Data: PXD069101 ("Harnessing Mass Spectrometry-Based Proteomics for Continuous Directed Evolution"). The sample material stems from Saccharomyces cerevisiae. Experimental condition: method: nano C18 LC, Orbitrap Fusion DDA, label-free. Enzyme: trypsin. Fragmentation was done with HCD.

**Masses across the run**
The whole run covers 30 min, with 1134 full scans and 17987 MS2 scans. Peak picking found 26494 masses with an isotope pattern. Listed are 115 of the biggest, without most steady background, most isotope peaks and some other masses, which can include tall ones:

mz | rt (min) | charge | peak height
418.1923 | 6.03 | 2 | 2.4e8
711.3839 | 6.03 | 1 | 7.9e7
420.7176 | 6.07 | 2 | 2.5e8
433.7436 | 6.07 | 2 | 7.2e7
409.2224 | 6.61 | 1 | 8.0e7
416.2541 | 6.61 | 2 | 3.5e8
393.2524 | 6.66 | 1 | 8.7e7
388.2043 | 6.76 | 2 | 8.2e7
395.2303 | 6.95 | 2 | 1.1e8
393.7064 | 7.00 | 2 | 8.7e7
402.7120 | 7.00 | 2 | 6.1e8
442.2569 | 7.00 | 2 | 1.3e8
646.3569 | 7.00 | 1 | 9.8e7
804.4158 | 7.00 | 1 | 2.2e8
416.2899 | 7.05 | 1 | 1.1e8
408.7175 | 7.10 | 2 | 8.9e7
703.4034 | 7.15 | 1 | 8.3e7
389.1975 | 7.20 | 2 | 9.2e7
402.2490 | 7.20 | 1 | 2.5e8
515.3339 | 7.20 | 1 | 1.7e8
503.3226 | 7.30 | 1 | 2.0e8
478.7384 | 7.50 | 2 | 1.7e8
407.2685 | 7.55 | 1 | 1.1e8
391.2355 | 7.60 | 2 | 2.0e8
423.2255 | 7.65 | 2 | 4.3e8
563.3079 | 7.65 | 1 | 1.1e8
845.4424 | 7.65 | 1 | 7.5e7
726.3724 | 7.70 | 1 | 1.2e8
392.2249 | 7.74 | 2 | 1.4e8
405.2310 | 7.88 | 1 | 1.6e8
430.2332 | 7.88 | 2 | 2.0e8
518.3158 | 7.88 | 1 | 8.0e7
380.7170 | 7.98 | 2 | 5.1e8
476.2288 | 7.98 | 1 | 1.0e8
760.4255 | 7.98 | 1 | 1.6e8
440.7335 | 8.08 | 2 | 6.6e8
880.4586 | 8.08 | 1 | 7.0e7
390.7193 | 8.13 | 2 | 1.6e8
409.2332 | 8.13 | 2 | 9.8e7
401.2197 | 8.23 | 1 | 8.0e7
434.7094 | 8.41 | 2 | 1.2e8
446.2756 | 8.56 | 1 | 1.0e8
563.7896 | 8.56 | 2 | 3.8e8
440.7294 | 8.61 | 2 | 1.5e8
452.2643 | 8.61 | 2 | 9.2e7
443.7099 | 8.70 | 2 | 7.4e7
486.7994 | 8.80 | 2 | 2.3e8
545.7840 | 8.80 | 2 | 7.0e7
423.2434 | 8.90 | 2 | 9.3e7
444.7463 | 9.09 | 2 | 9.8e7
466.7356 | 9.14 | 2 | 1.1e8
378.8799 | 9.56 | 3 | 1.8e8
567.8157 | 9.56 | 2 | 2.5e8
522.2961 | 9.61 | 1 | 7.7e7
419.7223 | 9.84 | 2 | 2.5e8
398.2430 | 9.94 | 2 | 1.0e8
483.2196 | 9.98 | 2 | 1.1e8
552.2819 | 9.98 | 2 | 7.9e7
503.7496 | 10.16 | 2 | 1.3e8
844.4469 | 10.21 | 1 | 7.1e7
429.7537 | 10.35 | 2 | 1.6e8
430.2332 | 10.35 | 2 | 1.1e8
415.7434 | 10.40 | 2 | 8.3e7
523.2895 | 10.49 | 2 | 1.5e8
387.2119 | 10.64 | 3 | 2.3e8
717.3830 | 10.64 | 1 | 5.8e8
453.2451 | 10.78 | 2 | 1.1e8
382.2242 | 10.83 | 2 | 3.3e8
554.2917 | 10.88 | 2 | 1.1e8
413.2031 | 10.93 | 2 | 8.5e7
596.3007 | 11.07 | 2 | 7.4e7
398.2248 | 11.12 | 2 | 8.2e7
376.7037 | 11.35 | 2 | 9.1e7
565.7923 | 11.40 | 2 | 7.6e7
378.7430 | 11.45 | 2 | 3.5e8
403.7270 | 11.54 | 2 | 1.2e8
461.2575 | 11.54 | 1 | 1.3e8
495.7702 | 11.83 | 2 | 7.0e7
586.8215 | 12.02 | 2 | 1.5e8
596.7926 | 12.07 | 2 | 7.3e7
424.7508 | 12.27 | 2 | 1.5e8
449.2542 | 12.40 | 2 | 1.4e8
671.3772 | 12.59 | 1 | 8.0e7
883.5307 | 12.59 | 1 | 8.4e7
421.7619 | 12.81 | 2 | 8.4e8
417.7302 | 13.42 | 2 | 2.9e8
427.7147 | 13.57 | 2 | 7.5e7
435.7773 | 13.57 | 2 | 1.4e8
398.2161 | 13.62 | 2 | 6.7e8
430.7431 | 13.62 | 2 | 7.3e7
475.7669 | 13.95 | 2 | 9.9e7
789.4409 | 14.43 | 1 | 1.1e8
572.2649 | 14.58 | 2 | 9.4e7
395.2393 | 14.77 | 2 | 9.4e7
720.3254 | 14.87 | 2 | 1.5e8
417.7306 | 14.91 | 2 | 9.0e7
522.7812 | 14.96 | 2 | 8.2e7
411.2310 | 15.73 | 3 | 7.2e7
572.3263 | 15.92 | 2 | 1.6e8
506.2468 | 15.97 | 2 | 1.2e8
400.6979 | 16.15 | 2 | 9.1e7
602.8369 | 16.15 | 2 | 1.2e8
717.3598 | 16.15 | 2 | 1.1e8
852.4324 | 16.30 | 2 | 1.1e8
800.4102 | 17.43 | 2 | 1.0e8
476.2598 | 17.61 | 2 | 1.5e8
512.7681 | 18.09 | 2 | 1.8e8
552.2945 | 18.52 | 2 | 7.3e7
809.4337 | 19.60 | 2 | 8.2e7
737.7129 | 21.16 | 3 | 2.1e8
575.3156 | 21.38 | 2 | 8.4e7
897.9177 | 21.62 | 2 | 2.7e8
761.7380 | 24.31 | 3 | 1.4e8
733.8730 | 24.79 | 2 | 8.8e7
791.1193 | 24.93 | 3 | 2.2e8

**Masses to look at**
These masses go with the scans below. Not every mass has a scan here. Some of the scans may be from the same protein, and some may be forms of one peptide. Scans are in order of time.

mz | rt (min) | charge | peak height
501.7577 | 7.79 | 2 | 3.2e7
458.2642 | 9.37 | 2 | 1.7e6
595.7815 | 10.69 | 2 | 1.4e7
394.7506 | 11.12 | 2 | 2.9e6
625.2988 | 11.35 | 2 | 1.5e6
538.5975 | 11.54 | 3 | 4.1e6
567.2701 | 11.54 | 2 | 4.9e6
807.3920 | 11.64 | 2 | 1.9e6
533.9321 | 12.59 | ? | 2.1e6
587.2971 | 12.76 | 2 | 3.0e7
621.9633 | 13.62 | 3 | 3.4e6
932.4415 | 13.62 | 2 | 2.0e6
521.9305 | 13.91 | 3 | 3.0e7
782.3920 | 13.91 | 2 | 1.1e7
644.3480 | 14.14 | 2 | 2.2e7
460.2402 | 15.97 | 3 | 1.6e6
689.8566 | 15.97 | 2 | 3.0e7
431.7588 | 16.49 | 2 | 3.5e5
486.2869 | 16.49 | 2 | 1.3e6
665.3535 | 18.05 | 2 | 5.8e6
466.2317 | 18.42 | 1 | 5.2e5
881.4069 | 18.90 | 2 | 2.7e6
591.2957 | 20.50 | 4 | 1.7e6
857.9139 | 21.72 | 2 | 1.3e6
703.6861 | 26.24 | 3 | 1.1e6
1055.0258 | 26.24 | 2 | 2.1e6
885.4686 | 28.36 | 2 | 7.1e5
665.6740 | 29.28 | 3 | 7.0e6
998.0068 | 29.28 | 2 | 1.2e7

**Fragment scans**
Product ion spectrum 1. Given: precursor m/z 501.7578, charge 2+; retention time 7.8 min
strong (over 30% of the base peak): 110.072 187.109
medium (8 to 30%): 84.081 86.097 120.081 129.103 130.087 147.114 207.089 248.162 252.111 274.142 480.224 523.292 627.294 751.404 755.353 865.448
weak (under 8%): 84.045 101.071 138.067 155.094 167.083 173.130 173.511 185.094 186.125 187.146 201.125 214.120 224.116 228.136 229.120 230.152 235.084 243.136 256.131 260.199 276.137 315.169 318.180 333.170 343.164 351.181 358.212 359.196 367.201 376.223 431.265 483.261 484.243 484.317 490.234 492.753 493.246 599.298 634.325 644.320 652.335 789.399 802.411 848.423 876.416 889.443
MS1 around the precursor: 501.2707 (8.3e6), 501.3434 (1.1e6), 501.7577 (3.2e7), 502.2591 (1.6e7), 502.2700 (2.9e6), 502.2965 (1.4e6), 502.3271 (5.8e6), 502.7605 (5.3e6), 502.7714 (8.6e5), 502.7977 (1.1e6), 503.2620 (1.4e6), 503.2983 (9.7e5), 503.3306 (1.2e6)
Identified fragments: 84.045 imm E-H2O, 84.081 imm K-NH3, 101.071 imm Q, 110.072 imm H, 120.081 imm F, 129.103 y1-H2O, 130.087 y1-NH3, 147.114 y1, 186.125 int. NV-CO, 201.125 int. VE-CO, 214.120 int. NV, 224.116 a2, 229.120 int. VE, 230.152 y2-H2O, 235.084 b2-NH3, 248.162 y2, 252.111 b2, 276.137 int. FQ, 333.170 b3-H2O, 343.164 int. NVE, 351.181 b3, 358.212 y3-H2O, 359.196 y3-NH3, 367.201 y6-H2O^2, 376.223 y3, 480.224 b4, 490.234 int. NVEF, 492.753 parent-H2O^2, 493.246 parent-NH3^2, 523.292 y4, 599.298 a5, 627.294 b5, 634.325 y5-H2O, 652.335 y5, 751.404 y6, 755.353 b6, 848.423 y7-NH3, 865.448 y7
Likeliest peptide: HNVEFQTK (0.99)
Source protein: Inositol-3-phosphate synthase (INO1, P11986)

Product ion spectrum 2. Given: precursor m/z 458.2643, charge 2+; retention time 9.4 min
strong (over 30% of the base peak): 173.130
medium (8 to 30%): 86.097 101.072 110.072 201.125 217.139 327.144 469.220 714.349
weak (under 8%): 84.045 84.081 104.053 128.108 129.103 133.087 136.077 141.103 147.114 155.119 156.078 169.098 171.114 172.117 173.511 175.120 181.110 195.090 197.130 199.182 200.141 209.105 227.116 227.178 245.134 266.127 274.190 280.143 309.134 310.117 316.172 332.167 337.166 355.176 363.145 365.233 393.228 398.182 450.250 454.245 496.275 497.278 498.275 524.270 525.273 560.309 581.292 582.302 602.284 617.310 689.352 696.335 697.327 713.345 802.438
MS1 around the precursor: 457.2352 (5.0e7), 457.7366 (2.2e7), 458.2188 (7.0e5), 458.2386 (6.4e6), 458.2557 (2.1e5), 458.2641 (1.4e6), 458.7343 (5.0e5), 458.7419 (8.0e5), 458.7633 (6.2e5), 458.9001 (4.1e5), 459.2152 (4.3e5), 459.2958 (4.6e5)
Identified fragments: 84.045 imm E-H2O, 84.081 imm K-NH3, 86.097 imm L/I, 129.103 y1-H2O, 147.114 y1, 199.182 a2, 200.141 y2-H2O, 201.125 y2-NH3, 227.178 b2, 560.309 y6, 689.352 y7, 802.438 y8
Likeliest peptide: ILEAEAAAK (0.80)
Source protein: Cytochrome b-c1 complex subunit 7, mitochondrial (QCR7, P00128), if the peptide is right

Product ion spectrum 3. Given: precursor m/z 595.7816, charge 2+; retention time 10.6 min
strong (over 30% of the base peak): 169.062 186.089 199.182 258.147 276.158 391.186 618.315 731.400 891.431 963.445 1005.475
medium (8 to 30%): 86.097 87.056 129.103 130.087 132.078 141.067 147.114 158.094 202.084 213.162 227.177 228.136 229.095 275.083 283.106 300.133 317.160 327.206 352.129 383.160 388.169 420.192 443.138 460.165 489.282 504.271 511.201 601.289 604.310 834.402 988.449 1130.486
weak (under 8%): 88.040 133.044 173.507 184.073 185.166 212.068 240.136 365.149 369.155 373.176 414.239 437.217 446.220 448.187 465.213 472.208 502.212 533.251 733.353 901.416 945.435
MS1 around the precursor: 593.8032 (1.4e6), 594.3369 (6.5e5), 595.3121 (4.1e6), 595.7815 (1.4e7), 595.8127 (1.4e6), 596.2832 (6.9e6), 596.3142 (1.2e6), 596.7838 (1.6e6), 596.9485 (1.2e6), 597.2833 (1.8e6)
Identified fragments: 86.097 imm L/I, 87.056 imm N, 88.040 imm D, 129.103 y1-H2O, 130.087 y1-NH3, 133.044 imm C(cam), 147.114 y1, 158.094 a2, 169.062 b2-NH3, 186.089 b2, 228.136 int. IN, 229.095 int. NN, 258.147 y2-H2O, 275.083 int. NC[Carbamidomethyl], 276.158 y2, 283.106 b3-NH3, 300.133 b3, 373.176 y3-H2O, 388.169 int. NC[Carbamidomethyl]I, 391.186 y3, 437.217 y7-H2O^2, 443.138 b4-NH3, 446.220 y7^2, 460.165 b4, 472.208 int. NLDE, 502.212 int. NNC[Carbamidomethyl]I, 504.271 y4, 601.289 y5-NH3, 618.315 y5, 731.400 y6, 891.431 y7, 988.449 y8-NH3, 1005.475 y8
Likeliest peptide: ANNC[Carbamidomethyl]INLDEK (0.99)
Source protein: Inositol-3-phosphate synthase (INO1, P11986)

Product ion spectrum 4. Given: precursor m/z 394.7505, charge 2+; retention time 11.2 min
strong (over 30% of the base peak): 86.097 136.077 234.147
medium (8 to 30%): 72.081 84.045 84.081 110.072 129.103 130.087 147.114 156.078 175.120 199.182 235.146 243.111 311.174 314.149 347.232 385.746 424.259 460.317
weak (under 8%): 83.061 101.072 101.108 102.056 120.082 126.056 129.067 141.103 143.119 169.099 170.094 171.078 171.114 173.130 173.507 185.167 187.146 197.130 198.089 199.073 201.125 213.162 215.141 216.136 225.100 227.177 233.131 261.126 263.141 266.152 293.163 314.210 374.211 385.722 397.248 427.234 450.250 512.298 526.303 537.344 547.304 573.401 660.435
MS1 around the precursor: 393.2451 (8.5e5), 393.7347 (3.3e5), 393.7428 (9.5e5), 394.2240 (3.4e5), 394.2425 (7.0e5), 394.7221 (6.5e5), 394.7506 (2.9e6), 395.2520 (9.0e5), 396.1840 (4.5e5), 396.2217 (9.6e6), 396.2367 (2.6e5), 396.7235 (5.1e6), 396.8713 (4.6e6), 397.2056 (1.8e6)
Identified fragments: 84.045 imm Q-NH3, 84.081 imm K-NH3, 86.097 imm L/I, 101.072 a1, 101.108 imm K, 129.103 y1-H2O, 130.087 y1-NH3, 147.114 y1, 173.130 int. SL-CO, 198.089 b2-H2O, 199.073 b2-NH3, 199.182 int. LI-CO, 201.125 int. SL, 216.136 y2-H2O, 227.177 int. LI, 234.147 y2, 311.174 b3-H2O, 314.210 int. SLI, 347.232 y3, 385.746 parent-H2O^2, 424.259 b4-H2O, 460.317 y4, 537.344 b5-H2O, 573.401 y5, 660.435 y6
Likeliest peptide: QSLIISK (0.95)
Source protein: Uncharacterized protein MRP8 (MRP8, P35719) (or a close relative)

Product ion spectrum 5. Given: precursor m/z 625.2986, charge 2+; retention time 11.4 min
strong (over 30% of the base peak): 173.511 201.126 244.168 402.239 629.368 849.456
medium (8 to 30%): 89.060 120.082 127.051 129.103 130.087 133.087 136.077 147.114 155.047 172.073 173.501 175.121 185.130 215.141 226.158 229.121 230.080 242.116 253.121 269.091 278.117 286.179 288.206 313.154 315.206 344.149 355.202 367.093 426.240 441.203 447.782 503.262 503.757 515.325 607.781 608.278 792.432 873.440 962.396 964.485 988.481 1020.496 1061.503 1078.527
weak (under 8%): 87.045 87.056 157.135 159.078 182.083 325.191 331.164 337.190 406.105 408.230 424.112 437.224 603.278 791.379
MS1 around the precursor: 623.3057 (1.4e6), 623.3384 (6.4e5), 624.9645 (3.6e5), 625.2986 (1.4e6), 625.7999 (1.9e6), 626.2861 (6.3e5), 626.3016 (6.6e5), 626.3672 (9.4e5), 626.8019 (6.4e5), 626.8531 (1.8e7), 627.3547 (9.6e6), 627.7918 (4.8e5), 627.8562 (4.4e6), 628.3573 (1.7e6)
Identified fragments: 87.056 imm N, 129.103 y1-H2O, 130.087 y1-NH3, 136.077 imm Y, 147.114 y1, 155.047 b2-NH3, 159.078 int. SA, 172.073 b2, 201.126 int. LS, 226.158 y2-H2O, 230.080 int. ND, 244.168 y2, 269.091 b3-NH3, 278.117 int. YN, 315.206 y3, 402.239 y4, 515.325 y5, 629.368 y6, 792.432 y7, 849.456 y8, 964.485 y9, 1061.503 y10-NH3, 1078.527 y10
Likeliest peptide: GNNDGYNLSAPK (0.99)
Source protein: Inositol-3-phosphate synthase (INO1, P11986)

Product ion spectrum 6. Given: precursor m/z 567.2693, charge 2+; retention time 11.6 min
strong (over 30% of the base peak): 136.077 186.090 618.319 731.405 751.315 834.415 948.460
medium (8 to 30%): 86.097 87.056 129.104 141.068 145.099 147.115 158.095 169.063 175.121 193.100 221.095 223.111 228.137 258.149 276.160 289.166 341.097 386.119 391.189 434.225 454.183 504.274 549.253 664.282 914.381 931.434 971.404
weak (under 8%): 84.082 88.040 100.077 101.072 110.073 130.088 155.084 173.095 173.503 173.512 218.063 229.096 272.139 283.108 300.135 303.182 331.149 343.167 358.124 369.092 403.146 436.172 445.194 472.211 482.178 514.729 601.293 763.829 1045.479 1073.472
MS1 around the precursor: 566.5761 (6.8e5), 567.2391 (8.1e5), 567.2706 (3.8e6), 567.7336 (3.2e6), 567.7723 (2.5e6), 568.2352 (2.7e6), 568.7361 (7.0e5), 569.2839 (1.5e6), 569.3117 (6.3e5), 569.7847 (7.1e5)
Relative to scan 3, this peptide measures about 57.02 Da lighter. Recurring here: that scan's b2, b3, y1, y2, y3, y4, y5 and y6. Moved by the same mass: that scan's b4 to 403.146, y7 to 834.415, y8 to 948.460.
Identified fragments: 84.082 imm K-NH3, 86.097 imm L/I, 87.056 imm N, 88.040 imm D, 129.104 y1-H2O, 130.088 y1-NH3, 147.115 y1, 158.095 a2, 169.063 b2-NH3, 186.090 b2, 218.063 int. NC, 228.137 int. IN, 229.096 int. NN, 258.149 y2-H2O, 272.139 a3, 276.160 y2, 283.108 b3-NH3, 300.135 b3, 331.149 int. NCI, 343.167 int. NLD, 386.119 b4-NH3, 391.189 y3, 403.146 b4, 445.194 int. NNCI, 472.211 int. NLDE, 504.274 y4, 601.293 y5-NH3, 618.319 y5, 731.405 y6, 834.415 y7, 931.434 y8-NH3, 948.460 y8, 1045.479 y9-NH3
Likeliest peptide: ANNCINLDEK (0.99)
Source protein: Inositol-3-phosphate synthase (INO1, P11986)

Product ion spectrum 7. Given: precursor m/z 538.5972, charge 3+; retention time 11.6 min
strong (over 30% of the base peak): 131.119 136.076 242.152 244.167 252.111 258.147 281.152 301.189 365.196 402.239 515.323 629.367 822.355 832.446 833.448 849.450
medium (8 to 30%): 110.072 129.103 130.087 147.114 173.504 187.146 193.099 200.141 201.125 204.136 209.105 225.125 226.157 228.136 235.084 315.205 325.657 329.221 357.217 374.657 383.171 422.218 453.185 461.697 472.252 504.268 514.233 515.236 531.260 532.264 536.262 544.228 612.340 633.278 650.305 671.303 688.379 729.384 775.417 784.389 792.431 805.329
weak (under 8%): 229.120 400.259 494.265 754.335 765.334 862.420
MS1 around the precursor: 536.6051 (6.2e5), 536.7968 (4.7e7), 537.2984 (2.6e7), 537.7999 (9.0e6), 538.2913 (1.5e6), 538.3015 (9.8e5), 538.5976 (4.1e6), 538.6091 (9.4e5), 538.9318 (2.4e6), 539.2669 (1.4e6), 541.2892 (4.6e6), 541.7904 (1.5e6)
Against scan 5, the neutral mass is about 364.19 Da heavier. Recurring here: scan 5's y1, y2, y3, y4, y5, y6, y7 and y8. Shifted by that mass: that scan's b2 to 536.262 (b5 here).
Identified fragments: 110.072 imm H, 129.103 y1-H2O, 130.087 y1-NH3, 136.076 imm Y, 147.114 y1, 200.141 int. NL-CO, 201.125 int. LS, 226.157 y2-H2O, 228.136 int. NL, 235.084 b2-NH3, 244.167 y2, 252.111 b2, 315.205 y3, 325.657 b6^2, 365.196 b3, 374.657 b7-NH3^2, 383.171 b7^2, 402.239 y4, 422.218 b4, 515.323 y5, 536.262 b5, 612.340 y6-NH3, 629.367 y6, 633.278 b6-NH3, 650.305 b6, 765.334 b7, 792.431 y7, 805.329 b8-NH3, 822.355 b8, 849.450 y8
Likeliest peptide: NHLGNNDGYNLSAPK (0.99)
Source protein: Inositol-3-phosphate synthase (INO1, P11986)

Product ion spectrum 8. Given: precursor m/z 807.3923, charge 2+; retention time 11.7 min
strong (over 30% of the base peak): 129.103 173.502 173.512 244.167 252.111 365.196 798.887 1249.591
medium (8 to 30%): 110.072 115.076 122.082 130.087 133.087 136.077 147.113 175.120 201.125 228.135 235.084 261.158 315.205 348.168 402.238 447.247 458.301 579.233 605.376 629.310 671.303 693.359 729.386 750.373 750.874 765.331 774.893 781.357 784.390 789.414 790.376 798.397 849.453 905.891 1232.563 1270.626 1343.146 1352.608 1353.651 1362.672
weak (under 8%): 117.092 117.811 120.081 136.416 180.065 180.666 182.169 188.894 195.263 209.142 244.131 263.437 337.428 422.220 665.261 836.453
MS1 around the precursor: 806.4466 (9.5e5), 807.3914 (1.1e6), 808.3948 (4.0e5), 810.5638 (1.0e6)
Same neutral mass as scan 7, at another charge and at about the same time. The peaks in common include that scan's b3, b4, b7, y1, y2, y3, y4 and y8.
Identified fragments: 110.072 imm H, 129.103 y1-H2O, 130.087 y1-NH3, 136.077 imm Y, 147.113 y1, 201.125 int. LS, 228.135 int. NL, 235.084 b2-NH3, 244.167 y2, 252.111 b2, 315.205 y3, 348.168 b3-NH3, 365.196 b3, 402.238 y4, 422.220 b4, 750.373 y14^2, 750.874 y14^2 isotope, 765.331 b7, 798.887 parent-NH3^2, 849.453 y8, 1232.563 y12-NH3, 1249.591 y12, 1352.608 b13-H2O, 1362.672 y13
Likeliest peptide: NHLGNNDGYNLSAPK (0.99)
Source protein: Inositol-3-phosphate synthase (INO1, P11986)

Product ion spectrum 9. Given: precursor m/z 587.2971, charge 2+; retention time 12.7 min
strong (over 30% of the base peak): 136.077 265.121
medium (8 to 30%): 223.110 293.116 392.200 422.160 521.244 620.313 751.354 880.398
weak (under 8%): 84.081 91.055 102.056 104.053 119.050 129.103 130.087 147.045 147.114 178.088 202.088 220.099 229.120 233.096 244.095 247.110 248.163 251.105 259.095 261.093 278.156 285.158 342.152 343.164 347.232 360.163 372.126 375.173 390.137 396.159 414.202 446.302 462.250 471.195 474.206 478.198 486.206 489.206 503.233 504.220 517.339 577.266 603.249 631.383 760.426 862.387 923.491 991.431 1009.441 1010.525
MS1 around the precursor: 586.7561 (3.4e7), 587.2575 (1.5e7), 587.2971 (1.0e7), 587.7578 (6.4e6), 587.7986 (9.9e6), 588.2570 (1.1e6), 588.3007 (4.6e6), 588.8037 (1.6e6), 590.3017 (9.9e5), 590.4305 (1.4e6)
Identified fragments: 84.081 imm K-NH3, 102.056 imm E, 129.103 y1-H2O, 130.087 y1-NH3, 136.077 imm Y, 147.114 y1, 223.110 a2, 233.096 b2-H2O, 244.095 int. EN, 248.163 y2, 251.105 b2, 265.121 int. YE-CO, 285.158 int. NAV, 293.116 int. YE, 347.232 y3, 396.159 b3-H2O, 414.202 int. ENAV, 446.302 y4, 462.250 y8^2, 478.198 int. YENA, 517.339 y5, 631.383 y6, 760.426 y7, 923.491 y8, 1010.525 y9
Likeliest peptide: YSYENAVVTK (0.99)
Source protein: Inositol-3-phosphate synthase (INO1, P11986)

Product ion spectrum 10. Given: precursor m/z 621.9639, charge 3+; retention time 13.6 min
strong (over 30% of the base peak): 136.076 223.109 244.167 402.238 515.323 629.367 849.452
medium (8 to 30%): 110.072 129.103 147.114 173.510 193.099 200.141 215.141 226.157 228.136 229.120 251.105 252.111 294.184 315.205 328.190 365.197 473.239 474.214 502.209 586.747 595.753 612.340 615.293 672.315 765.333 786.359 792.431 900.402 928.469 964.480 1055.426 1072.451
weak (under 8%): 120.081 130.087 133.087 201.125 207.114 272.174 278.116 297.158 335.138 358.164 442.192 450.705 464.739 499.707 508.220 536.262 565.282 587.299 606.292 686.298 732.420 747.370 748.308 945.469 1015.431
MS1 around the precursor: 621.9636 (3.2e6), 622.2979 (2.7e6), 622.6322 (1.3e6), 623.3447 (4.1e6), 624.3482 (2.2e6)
Against scan 8, the neutral mass is about 250.10 Da heavier. The peaks in common include scan 8's y1, y2, y3, y4 and y8. Shifted by that mass: that scan's b2 to 502.209 (b4 here), b3 to 615.293 (b5 here), b4 to 672.315 (b6 here), b7 to 1015.431 (b9 here).
Identified fragments: 110.072 imm H, 129.103 y1-H2O, 130.087 y1-NH3, 136.076 imm Y, 147.114 y1, 200.141 int. NL-CO, 201.125 int. LS, 223.109 a2, 226.157 y2-H2O, 228.136 int. NL, 244.167 y2, 251.105 b2, 252.111 int. NH, 278.116 int. YN, 315.205 y3, 335.138 int. GYN, 365.197 int. NHL, 402.238 y4, 442.192 b8-NH3^2, 450.705 b8^2, 474.214 a4, 499.707 b9-NH3^2, 502.209 b4, 508.220 b9^2, 515.323 y5, 587.299 a5, 612.340 y6-NH3, 615.293 b5, 629.367 y6, 672.315 b6, 786.359 b7, 792.431 y7, 849.452 y8, 900.402 b8, 964.480 y9, 1015.431 b9, 1055.426 b10-NH3, 1072.451 b10
Likeliest peptide: SYNHLGNNDGYNLSAPK (0.99)
Source protein: Inositol-3-phosphate synthase (INO1, P11986)

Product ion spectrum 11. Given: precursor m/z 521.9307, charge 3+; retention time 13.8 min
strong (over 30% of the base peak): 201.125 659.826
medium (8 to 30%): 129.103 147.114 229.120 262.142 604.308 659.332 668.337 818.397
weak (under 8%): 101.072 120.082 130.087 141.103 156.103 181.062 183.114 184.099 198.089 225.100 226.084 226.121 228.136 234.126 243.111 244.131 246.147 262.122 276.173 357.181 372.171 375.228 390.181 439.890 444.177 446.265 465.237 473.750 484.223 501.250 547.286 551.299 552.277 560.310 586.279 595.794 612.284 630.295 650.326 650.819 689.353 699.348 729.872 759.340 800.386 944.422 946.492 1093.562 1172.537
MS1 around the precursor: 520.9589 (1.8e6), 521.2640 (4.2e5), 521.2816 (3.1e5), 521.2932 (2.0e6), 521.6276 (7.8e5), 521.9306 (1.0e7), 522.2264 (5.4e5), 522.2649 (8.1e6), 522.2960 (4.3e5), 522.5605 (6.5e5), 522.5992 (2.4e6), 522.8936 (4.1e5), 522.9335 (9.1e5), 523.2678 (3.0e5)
Identified fragments: 101.072 imm Q, 120.082 imm F, 129.103 y1-H2O, 130.087 y1-NH3, 147.114 y1, 201.125 a2, 229.120 b2, 234.126 int. NF-CO, 243.111 int. QN, 244.131 y2-H2O, 262.122 int. NF, 262.142 y2, 276.173 int. FK, 357.181 b3, 375.228 y3, 390.181 int. QNF, 444.177 int. EENA, 446.265 y4, 465.237 y8-NH3^2, 473.750 y8^2, 547.286 y9^2, 560.310 y5, 586.279 b10-H2O^2, 595.794 y10-NH3^2, 604.308 y10^2, 659.332 y11-H2O^2, 659.826 y11-NH3^2, 668.337 y11^2, 689.353 y6, 800.386 y7-H2O, 818.397 y7, 946.492 y8, 1093.562 y9, 1172.537 b10-NH3
Likeliest peptide: DIQNFKEENALDK (0.99)
Source protein: Inositol-3-phosphate synthase (INO1, P11986)

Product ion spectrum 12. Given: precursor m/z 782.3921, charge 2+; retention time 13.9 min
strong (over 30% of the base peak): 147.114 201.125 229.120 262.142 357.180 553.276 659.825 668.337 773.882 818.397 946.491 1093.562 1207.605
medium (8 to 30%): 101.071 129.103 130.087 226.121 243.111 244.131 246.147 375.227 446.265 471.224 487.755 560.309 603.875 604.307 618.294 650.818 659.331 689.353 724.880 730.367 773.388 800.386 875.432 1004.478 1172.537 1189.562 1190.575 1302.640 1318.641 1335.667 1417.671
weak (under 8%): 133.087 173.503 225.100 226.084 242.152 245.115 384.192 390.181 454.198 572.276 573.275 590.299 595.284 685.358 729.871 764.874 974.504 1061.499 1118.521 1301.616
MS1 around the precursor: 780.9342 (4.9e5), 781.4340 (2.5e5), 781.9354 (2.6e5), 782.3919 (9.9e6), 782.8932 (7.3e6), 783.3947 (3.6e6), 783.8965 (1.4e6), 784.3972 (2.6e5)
Same neutral mass as scan 11, at another charge and at about the same time. Recurring here: scan 11's y4, y5, y6, y7, y8, y9, y10^2 and y11^2.
Identified fragments: 101.071 imm Q, 129.103 y1-H2O, 130.087 y1-NH3, 147.114 y1, 201.125 a2, 229.120 b2, 242.152 int. IQ, 243.111 int. QN, 244.131 y2-H2O, 245.115 y2-NH3, 262.142 y2, 357.180 b3, 375.227 y3, 390.181 int. QNF, 446.265 y4, 454.198 b4-NH3, 471.224 b4, 560.309 y5, 590.299 a5, 595.284 b10^2, 604.307 y10^2, 618.294 b5, 659.331 y11-H2O^2, 659.825 y11-NH3^2, 668.337 y11^2, 689.353 y6, 724.880 y12^2, 773.388 parent-H2O^2, 773.882 parent-NH3^2, 800.386 y7-H2O, 818.397 y7, 875.432 b7, 946.491 y8, 1004.478 b8, 1093.562 y9, 1118.521 b9, 1172.537 b10-NH3, 1189.562 b10, 1190.575 y10-NH3, 1207.605 y10, 1302.640 b11, 1318.641 y11-NH3, 1335.667 y11, 1417.671 b12
Likeliest peptide: DIQNFKEENALDK (0.99)
Source protein: Inositol-3-phosphate synthase (INO1, P11986)

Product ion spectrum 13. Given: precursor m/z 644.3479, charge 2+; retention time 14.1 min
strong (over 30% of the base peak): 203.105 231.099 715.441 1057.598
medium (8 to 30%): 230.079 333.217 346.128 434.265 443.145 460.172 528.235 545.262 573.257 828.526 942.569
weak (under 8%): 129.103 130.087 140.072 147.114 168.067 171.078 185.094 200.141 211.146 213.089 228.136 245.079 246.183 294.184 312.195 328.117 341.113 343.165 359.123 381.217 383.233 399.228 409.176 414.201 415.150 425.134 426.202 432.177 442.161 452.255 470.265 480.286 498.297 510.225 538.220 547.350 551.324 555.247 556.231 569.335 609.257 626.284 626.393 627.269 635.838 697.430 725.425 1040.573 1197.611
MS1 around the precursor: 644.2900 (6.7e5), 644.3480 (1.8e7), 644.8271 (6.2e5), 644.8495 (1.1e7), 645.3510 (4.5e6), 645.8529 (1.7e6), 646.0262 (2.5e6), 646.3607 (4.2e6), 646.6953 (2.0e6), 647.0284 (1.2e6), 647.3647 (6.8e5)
Identified fragments: 129.103 y1-H2O, 130.087 y1-NH3, 147.114 y1, 200.141 int. NI-CO, 203.105 a2, 211.146 int. PI, 213.089 b2-H2O, 228.136 int. NI, 230.079 int. DN, 231.099 b2, 245.079 int. ED, 246.183 y2, 294.184 int. PIT-H2O, 312.195 int. PIT, 328.117 b3-H2O, 333.217 y3, 341.113 int. EDN-H2O, 343.165 int. DNI, 346.128 b3, 359.123 int. EDN, 383.233 int. APIT, 399.228 int. PITS, 414.201 int. DNIA, 432.177 a4, 434.265 y4, 442.161 b4-H2O, 443.145 b4-NH3, 460.172 b4, 498.297 int. PITSV, 545.262 a5, 547.350 y5, 555.247 b5-H2O, 556.231 b5-NH3, 573.257 b5, 626.284 b6-H2O, 626.393 y6-H2O, 627.269 b6-NH3, 635.838 parent-NH3^2, 697.430 y7-H2O, 715.441 y7, 828.526 y8, 942.569 y9, 1040.573 y10-NH3, 1057.598 y10
Likeliest peptide: TEDNIAPITSVK (0.99)
Source protein: Inositol-3-phosphate synthase (INO1, P11986)

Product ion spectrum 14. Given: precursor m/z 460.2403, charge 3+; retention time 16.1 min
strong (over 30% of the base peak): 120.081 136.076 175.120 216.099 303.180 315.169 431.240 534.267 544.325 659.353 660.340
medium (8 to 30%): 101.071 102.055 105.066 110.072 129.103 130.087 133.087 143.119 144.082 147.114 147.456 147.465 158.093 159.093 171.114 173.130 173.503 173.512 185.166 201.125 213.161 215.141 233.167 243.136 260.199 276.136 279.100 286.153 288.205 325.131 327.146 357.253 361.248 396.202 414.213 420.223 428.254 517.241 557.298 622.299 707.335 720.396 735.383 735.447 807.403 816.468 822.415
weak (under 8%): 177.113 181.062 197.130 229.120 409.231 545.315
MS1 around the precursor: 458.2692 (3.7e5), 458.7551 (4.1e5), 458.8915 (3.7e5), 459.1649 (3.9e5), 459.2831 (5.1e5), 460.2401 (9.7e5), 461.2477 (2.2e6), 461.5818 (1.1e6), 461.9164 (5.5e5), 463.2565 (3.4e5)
Identified fragments: 101.071 imm Q, 102.055 imm E, 136.076 imm Y, 158.093 y1-NH3, 175.120 y1, 185.166 int. VL-CO, 201.125 int. DL-CO, 213.161 int. VL, 215.141 int. LE-CO, 216.099 b2, 229.120 int. DL, 243.136 int. LE, 279.100 int. YD, 286.153 y2-NH3, 303.180 y2, 315.169 b3, 414.213 y3-NH3, 428.254 b4, 431.240 y3, 544.325 y4, 557.298 b5, 659.353 y5, 822.415 y6
Likeliest peptide: SQVLEYDLQQR (0.99)
Source protein: Inositol-3-phosphate synthase (INO1, P11986)

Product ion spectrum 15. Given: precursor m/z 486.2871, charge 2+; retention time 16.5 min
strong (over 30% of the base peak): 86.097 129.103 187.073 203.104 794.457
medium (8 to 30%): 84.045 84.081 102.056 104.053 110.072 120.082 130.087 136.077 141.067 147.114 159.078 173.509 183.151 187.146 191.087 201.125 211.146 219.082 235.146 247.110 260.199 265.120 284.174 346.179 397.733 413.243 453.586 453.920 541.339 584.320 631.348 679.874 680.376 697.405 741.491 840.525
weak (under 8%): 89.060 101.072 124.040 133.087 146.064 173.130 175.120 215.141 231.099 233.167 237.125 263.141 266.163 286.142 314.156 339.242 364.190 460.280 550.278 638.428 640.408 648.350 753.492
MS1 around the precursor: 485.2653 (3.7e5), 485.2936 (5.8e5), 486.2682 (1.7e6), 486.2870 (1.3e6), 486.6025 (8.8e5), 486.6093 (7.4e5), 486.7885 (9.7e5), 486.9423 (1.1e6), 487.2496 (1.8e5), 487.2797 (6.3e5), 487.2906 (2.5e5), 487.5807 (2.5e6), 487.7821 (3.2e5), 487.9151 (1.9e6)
Identified fragments: 84.081 imm K-NH3, 86.097 imm L/I, 104.053 imm M, 191.087 a2, 203.104 y2, 219.082 b2, 314.156 b3-H2O, 339.242 int. KPL, 413.243 y4, 541.339 y5, 640.408 y6, 753.492 y7, 840.525 y8
Likeliest peptide: MSLVKPLPS (0.95)
Source protein: Inositol-3-phosphate synthase (INO1, P11986)

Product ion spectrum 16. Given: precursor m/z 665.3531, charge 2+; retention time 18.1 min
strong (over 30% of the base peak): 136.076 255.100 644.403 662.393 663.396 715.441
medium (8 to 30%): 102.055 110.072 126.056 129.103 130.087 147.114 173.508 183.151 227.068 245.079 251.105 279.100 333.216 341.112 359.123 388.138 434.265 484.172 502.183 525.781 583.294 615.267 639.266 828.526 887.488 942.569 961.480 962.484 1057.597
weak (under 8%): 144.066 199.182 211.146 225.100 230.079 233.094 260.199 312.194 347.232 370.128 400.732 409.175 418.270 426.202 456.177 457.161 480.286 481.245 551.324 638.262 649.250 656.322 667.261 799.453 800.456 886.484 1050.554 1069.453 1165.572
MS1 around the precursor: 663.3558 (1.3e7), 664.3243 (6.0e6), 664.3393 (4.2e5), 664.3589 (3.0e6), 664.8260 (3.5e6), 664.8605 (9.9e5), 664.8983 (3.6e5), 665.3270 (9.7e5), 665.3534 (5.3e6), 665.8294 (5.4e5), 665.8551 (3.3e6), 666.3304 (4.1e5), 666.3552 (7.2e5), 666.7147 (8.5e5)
Compared with scan 13, the neutral mass is about 42.01 Da heavier. Shared peaks include scan 13's y1, y3, y4, y7, y8, y9 and y10. Shifted by that mass: that scan's b3 to 388.138, b4 to 502.183, b5 to 615.267.
Identified fragments: 102.055 imm E, 129.103 y1-H2O, 130.087 y1-NH3, 144.066 b1, 147.114 y1, 183.151 int. PI-CO, 211.146 int. PI, 227.068 int. ED-H2O, 230.079 int. DN, 245.079 int. ED, 255.100 b2-H2O, 312.194 int. PIT, 333.216 y3, 341.112 int. EDN-H2O, 359.123 int. EDN, 370.128 b3-H2O, 388.138 b3, 434.265 y4, 484.172 b4-H2O, 502.183 b4, 615.267 b5, 644.403 y6, 715.441 y7, 828.526 y8, 942.569 y9, 1057.597 y10
Likeliest peptide: [Acetyl]-TEDNIAPITSVK (0.99)
Source protein: Inositol-3-phosphate synthase (INO1, P11986)

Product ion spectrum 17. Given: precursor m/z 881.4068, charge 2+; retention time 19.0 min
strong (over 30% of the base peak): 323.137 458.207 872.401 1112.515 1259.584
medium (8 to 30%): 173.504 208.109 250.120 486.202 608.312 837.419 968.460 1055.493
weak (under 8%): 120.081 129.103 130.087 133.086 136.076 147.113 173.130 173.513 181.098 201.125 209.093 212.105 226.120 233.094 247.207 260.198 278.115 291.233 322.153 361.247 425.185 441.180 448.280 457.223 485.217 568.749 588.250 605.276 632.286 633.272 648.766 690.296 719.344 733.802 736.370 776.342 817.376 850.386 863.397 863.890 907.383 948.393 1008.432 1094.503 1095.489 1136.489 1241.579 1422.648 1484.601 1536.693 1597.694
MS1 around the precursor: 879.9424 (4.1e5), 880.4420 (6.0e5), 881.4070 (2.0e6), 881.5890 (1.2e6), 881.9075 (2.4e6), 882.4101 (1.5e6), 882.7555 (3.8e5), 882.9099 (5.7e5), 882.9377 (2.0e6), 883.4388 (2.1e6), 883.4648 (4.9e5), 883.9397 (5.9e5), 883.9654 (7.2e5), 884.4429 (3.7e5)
Identified fragments: 120.081 imm F, 129.103 y1-H2O, 130.087 y1-NH3, 136.076 imm Y, 147.113 y1, 208.109 b2-H2O, 209.093 b2-NH3, 212.105 int. PN, 226.120 b2, 250.120 int. NY-CO, 260.198 y2, 278.115 int. NY, 322.153 b3-H2O, 323.137 b3-NH3, 361.247 y3, 425.185 int. NYF, 448.280 y4, 485.217 b4-H2O, 486.202 b4-NH3, 608.312 y5, 632.286 b5-H2O, 633.272 b5-NH3, 690.296 b6-NH3, 719.344 y6-NH3, 736.370 y6, 776.342 b7-H2O, 817.376 y14^2, 837.419 y7, 872.401 parent-H2O^2, 907.383 b8-H2O, 968.460 y8, 1008.432 b9-H2O, 1055.493 y9, 1094.503 y10-H2O, 1095.489 y10-NH3, 1112.515 y10, 1136.489 b10-H2O, 1241.579 y11-H2O, 1259.584 y11, 1422.648 y12, 1484.601 b13-H2O, 1536.693 y13, 1597.694 b14-H2O
Likeliest peptide: QPNYFGSMTQC[Carbamidomethyl]STLK (0.99)
Source protein: Inositol-3-phosphate synthase (INO1, P11986)

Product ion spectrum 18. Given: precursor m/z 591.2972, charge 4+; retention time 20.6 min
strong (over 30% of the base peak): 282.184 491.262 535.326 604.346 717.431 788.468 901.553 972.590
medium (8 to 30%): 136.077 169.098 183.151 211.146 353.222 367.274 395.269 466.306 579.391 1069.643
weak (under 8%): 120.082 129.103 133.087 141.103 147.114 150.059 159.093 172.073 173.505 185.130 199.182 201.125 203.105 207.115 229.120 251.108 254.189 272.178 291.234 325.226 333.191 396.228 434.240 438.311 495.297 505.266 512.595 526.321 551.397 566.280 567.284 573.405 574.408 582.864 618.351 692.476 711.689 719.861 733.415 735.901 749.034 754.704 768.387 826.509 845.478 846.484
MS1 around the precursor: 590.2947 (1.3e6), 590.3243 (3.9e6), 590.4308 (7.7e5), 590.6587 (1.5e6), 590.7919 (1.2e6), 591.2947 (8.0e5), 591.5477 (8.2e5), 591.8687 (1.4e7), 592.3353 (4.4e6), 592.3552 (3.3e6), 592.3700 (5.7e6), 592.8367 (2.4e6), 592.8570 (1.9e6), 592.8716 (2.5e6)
Identified fragments: 120.082 imm F, 129.103 y1-H2O, 147.114 y1, 201.125 a2, 229.120 b2, 566.280 b5-H2O, 567.284 b5-H2O isotope, 711.689 y18^3, 733.415 y6, 754.704 y19^3
Likeliest peptide: VEAFHINETTDEEISKELEK with an M+1 precursor (0.50)
Source protein: Uncharacterized protein MRP8 (MRP8, P35719), if the peptide is right

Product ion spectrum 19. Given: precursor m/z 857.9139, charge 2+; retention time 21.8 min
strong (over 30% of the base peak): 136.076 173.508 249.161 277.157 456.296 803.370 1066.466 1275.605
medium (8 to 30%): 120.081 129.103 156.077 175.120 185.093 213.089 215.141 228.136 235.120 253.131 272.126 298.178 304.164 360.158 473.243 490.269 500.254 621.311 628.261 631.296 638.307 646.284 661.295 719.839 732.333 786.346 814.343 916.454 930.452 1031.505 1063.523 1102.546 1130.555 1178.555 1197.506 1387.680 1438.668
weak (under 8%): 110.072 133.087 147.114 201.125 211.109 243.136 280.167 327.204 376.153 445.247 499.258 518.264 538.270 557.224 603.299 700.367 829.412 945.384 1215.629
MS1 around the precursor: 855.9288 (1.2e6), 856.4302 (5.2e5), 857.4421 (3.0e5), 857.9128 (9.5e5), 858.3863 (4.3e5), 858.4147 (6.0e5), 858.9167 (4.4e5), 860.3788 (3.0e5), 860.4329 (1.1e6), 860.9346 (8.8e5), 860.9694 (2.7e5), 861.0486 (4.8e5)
Identified fragments: 120.081 imm F, 136.076 imm Y, 175.120 y1, 185.093 int. PD-CO, 213.089 int. PD, 249.161 a2, 277.157 b2, 304.164 y2, 360.158 int. PDF, 376.153 int. YPD, 473.243 int. PDFI, 638.307 y11^2, 661.295 y5, 719.839 y12^2, 732.333 y6, 786.346 y7-NH3, 803.370 y7, 916.454 y8, 1063.523 y9, 1178.555 y10, 1275.605 y11, 1438.668 y12
Likeliest peptide: IYYPDFIAANQDER (0.99)
Source protein: Inositol-3-phosphate synthase (INO1, P11986)

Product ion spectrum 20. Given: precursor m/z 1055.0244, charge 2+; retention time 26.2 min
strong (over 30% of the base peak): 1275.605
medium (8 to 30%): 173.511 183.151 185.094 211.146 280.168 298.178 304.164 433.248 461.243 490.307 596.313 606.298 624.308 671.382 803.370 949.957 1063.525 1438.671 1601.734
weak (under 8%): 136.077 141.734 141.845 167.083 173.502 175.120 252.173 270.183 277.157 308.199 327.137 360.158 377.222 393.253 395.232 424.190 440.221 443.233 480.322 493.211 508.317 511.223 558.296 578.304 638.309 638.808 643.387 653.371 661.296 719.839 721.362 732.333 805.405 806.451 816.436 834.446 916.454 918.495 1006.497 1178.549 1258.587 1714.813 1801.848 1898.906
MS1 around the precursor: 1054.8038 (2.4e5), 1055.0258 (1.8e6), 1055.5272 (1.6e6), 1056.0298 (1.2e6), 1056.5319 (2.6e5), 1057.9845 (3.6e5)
Against scan 19, this peptide measures about 394.22 Da heavier. Shared peaks include scan 19's y7, y8, y9, y10, y11, y11^2, y12 and y12^2. Moved by the same mass: that scan's b2 to 671.382 (b6 here).
Identified fragments: 136.077 imm Y, 167.083 int. PS-H2O, 175.120 y1, 183.151 a2, 185.094 int. PS, 211.146 b2, 277.157 int. IY, 280.168 int. LPS-H2O, 298.178 int. LPS, 304.164 y2, 308.199 b3, 327.137 int. YY, 360.158 int. PDF, 377.222 b4-H2O, 395.232 b4, 424.190 int. YYP, 440.221 int. IYY, 461.243 int. PSIY, 480.322 a5, 490.307 b5-H2O, 508.317 b5, 624.308 int. PSIYY, 638.309 y11^2, 638.808 y11^2 isotope, 643.387 a6, 653.371 b6-H2O, 661.296 y5, 671.382 b6, 719.839 y12^2, 721.362 int. PSIYYP, 732.333 y6, 803.370 y7, 806.451 a7, 816.436 b7-H2O, 834.446 b7, 916.454 y8, 949.957 y16^2, 1006.497 y17^2, 1063.525 y9, 1178.549 y10, 1258.587 y11-NH3, 1275.605 y11, 1438.671 y12, 1601.734 y13, 1714.813 y14, 1801.848 y15, 1898.906 y16
Likeliest peptide: PLPSIYYPDFIAANQDER (0.99)
Source protein: Inositol-3-phosphate synthase (INO1, P11986)

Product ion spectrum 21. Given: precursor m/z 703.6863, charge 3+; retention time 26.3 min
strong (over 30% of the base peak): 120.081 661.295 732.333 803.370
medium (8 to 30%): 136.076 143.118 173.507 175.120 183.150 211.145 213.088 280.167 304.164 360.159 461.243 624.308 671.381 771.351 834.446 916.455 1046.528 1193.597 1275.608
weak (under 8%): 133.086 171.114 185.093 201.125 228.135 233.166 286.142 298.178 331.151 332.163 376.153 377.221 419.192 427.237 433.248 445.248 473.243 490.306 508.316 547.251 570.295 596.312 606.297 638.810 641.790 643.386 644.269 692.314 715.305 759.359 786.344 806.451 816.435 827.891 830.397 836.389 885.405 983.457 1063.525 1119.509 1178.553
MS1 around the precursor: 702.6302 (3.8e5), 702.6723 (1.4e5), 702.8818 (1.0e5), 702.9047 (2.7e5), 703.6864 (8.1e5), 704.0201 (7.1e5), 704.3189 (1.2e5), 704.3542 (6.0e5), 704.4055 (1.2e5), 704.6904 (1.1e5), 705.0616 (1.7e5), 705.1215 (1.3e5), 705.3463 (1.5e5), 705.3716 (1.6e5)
The same neutral mass as scan 20, at another charge and at about the same time. Shared peaks include that scan's y2, y5, y6, y7, y8, y9, y10 and y11.
Identified fragments: 120.081 imm F, 136.076 imm Y, 175.120 y1, 183.150 a2, 185.093 int. PS, 201.125 int. SI, 211.145 b2, 213.088 int. PD, 280.167 int. LPS-H2O, 298.178 int. LPS, 304.164 y2, 331.151 y5^2, 360.159 int. PDF, 376.153 int. YPD, 377.221 b4-H2O, 419.192 y3, 461.243 int. PSIY, 473.243 int. PDFI, 490.306 b5-H2O, 508.316 b5, 547.251 y4, 624.308 int. PSIYY, 643.386 a6, 644.269 y5-NH3, 661.295 y5, 671.381 b6, 715.305 y6-NH3, 732.333 y6, 786.344 y7-NH3, 803.370 y7, 806.451 a7, 816.435 b7-H2O, 834.446 b7, 916.455 y8, 1046.528 b9, 1063.525 y9, 1178.553 y10, 1193.597 b10, 1275.608 y11
Likeliest peptide: PLPSIYYPDFIAANQDER (0.98)
Source protein: Inositol-3-phosphate synthase (INO1, P11986)

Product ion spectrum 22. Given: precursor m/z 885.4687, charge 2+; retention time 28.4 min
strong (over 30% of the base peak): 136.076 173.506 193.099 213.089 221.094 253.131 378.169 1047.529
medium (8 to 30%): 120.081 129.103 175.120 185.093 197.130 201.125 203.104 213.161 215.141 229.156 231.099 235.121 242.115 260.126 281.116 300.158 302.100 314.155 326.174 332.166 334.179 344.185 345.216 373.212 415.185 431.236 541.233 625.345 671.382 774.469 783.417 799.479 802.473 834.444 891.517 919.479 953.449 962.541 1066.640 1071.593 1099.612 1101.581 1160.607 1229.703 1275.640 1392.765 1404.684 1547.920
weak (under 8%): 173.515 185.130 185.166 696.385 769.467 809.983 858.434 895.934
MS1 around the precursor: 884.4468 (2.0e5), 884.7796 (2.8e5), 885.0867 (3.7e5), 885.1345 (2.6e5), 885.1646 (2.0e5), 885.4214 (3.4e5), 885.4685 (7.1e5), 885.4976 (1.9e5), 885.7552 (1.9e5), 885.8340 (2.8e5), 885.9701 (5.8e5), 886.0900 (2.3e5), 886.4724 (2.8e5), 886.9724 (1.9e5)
Identified fragments: 120.081 imm F, 136.076 imm Y, 281.116 y2, 314.155 b3-H2O, 332.166 b3, 378.169 y3, 431.236 b4, 541.233 y4, 671.382 int. PLPSIY, 769.467 b7, 1066.640 b10, 1229.703 b11, 1392.765 b12
Likeliest peptide: MSLVKPLPSIYYPDF (0.99)
Source protein: Inositol-3-phosphate synthase (INO1, P11986)

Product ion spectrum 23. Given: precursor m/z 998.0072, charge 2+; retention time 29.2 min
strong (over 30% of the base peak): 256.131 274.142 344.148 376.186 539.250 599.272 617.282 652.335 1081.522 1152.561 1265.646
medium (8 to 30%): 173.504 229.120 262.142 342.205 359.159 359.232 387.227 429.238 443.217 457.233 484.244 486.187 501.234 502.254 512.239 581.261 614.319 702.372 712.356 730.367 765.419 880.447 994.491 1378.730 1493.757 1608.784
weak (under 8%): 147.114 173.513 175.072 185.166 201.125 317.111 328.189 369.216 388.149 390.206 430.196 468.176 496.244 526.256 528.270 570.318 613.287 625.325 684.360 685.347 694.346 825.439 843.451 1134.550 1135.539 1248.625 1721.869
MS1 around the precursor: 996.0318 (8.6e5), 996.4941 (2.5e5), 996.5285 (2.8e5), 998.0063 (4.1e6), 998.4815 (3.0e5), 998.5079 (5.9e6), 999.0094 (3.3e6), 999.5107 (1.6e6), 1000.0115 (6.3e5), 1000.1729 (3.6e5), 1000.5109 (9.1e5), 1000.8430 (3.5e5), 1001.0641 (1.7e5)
Identified fragments: 147.114 y1, 175.072 b2, 201.125 int. ID-CO, 229.120 int. ID, 256.131 b3-H2O, 262.142 y2, 274.142 b3, 317.111 int. SND, 328.189 int. VID, 342.205 int. DII, 344.148 int. IDD, 359.159 y3-NH3, 359.232 a4, 369.216 b4-H2O, 376.186 y3, 387.227 b4, 388.149 int. ASND, 430.196 int. SNDI, 443.217 int. VIDD, 457.233 int. IDDI, 484.244 b5-H2O, 502.254 b5, 539.250 y4, 599.272 b6-H2O, 617.282 b6, 652.335 y5, 702.372 a7, 712.356 b7-H2O, 730.367 b7, 765.419 y6, 825.439 b8-H2O, 843.451 b8, 880.447 y7, 994.491 y8, 1081.522 y9, 1134.550 y10-H2O, 1135.539 y10-NH3, 1152.561 y10, 1248.625 y11-NH3, 1265.646 y11, 1378.730 y12, 1493.757 y13, 1608.784 y14, 1721.869 y15
Likeliest peptide: SSVIDDIIASNDILYNDK (0.99)
Source protein: Inositol-3-phosphate synthase (INO1, P11986)

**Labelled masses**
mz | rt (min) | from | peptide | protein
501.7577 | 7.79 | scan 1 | HNVEFQTK | INO1
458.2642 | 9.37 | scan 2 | ILEAEAAAK (uncertain) | QCR7, if the peptide is right
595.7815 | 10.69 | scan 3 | ANNC[Carbamidomethyl]INLDEK | INO1
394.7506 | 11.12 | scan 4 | QSLIISK | MRP8 (or a close relative)
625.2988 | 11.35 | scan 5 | GNNDGYNLSAPK | INO1
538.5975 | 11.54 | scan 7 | NHLGNNDGYNLSAPK | INO1
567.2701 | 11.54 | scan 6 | ANNCINLDEK | INO1
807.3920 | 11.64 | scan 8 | NHLGNNDGYNLSAPK | INO1
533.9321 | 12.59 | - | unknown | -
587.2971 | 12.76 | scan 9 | YSYENAVVTK | INO1
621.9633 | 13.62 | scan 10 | SYNHLGNNDGYNLSAPK | INO1
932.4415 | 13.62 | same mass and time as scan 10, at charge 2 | SYNHLGNNDGYNLSAPK | INO1
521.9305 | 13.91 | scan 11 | DIQNFKEENALDK | INO1
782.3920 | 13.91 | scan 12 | DIQNFKEENALDK | INO1
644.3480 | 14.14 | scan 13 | TEDNIAPITSVK | INO1
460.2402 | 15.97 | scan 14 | SQVLEYDLQQR | INO1
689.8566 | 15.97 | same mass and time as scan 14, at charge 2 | SQVLEYDLQQR | INO1
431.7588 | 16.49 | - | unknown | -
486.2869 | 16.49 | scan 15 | MSLVKPLPS | INO1
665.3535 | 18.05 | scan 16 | [Acetyl]-TEDNIAPITSVK | INO1
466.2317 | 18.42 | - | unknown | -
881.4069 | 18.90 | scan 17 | QPNYFGSMTQC[Carbamidomethyl]STLK | INO1
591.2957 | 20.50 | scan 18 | VEAFHINETTDEEISKELEK with an M+1 precursor (only a guess) | MRP8, if the peptide is right
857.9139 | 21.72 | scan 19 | IYYPDFIAANQDER | INO1
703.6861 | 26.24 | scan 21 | PLPSIYYPDFIAANQDER | INO1
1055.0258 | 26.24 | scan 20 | PLPSIYYPDFIAANQDER | INO1
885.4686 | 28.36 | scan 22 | MSLVKPLPSIYYPDF | INO1
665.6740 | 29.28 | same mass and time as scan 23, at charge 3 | SSVIDDIIASNDILYNDK | INO1
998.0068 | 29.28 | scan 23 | SSVIDDIIASNDILYNDK | INO1

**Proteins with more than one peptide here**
- Scans 1, 3, 5, 6, 7, 8, 9, 10, 11, 12, 13, 14, 15, 16, 17, 19, 20, 21, 22 and 23: 15 peptides of Inositol-3-phosphate synthase (INO1, P11986). These scans cover residues 2-13, 30-39, 90-97, 102-116, 161-171, 176-208, 226-238, 348-364 and 374-391 of its 533 residues.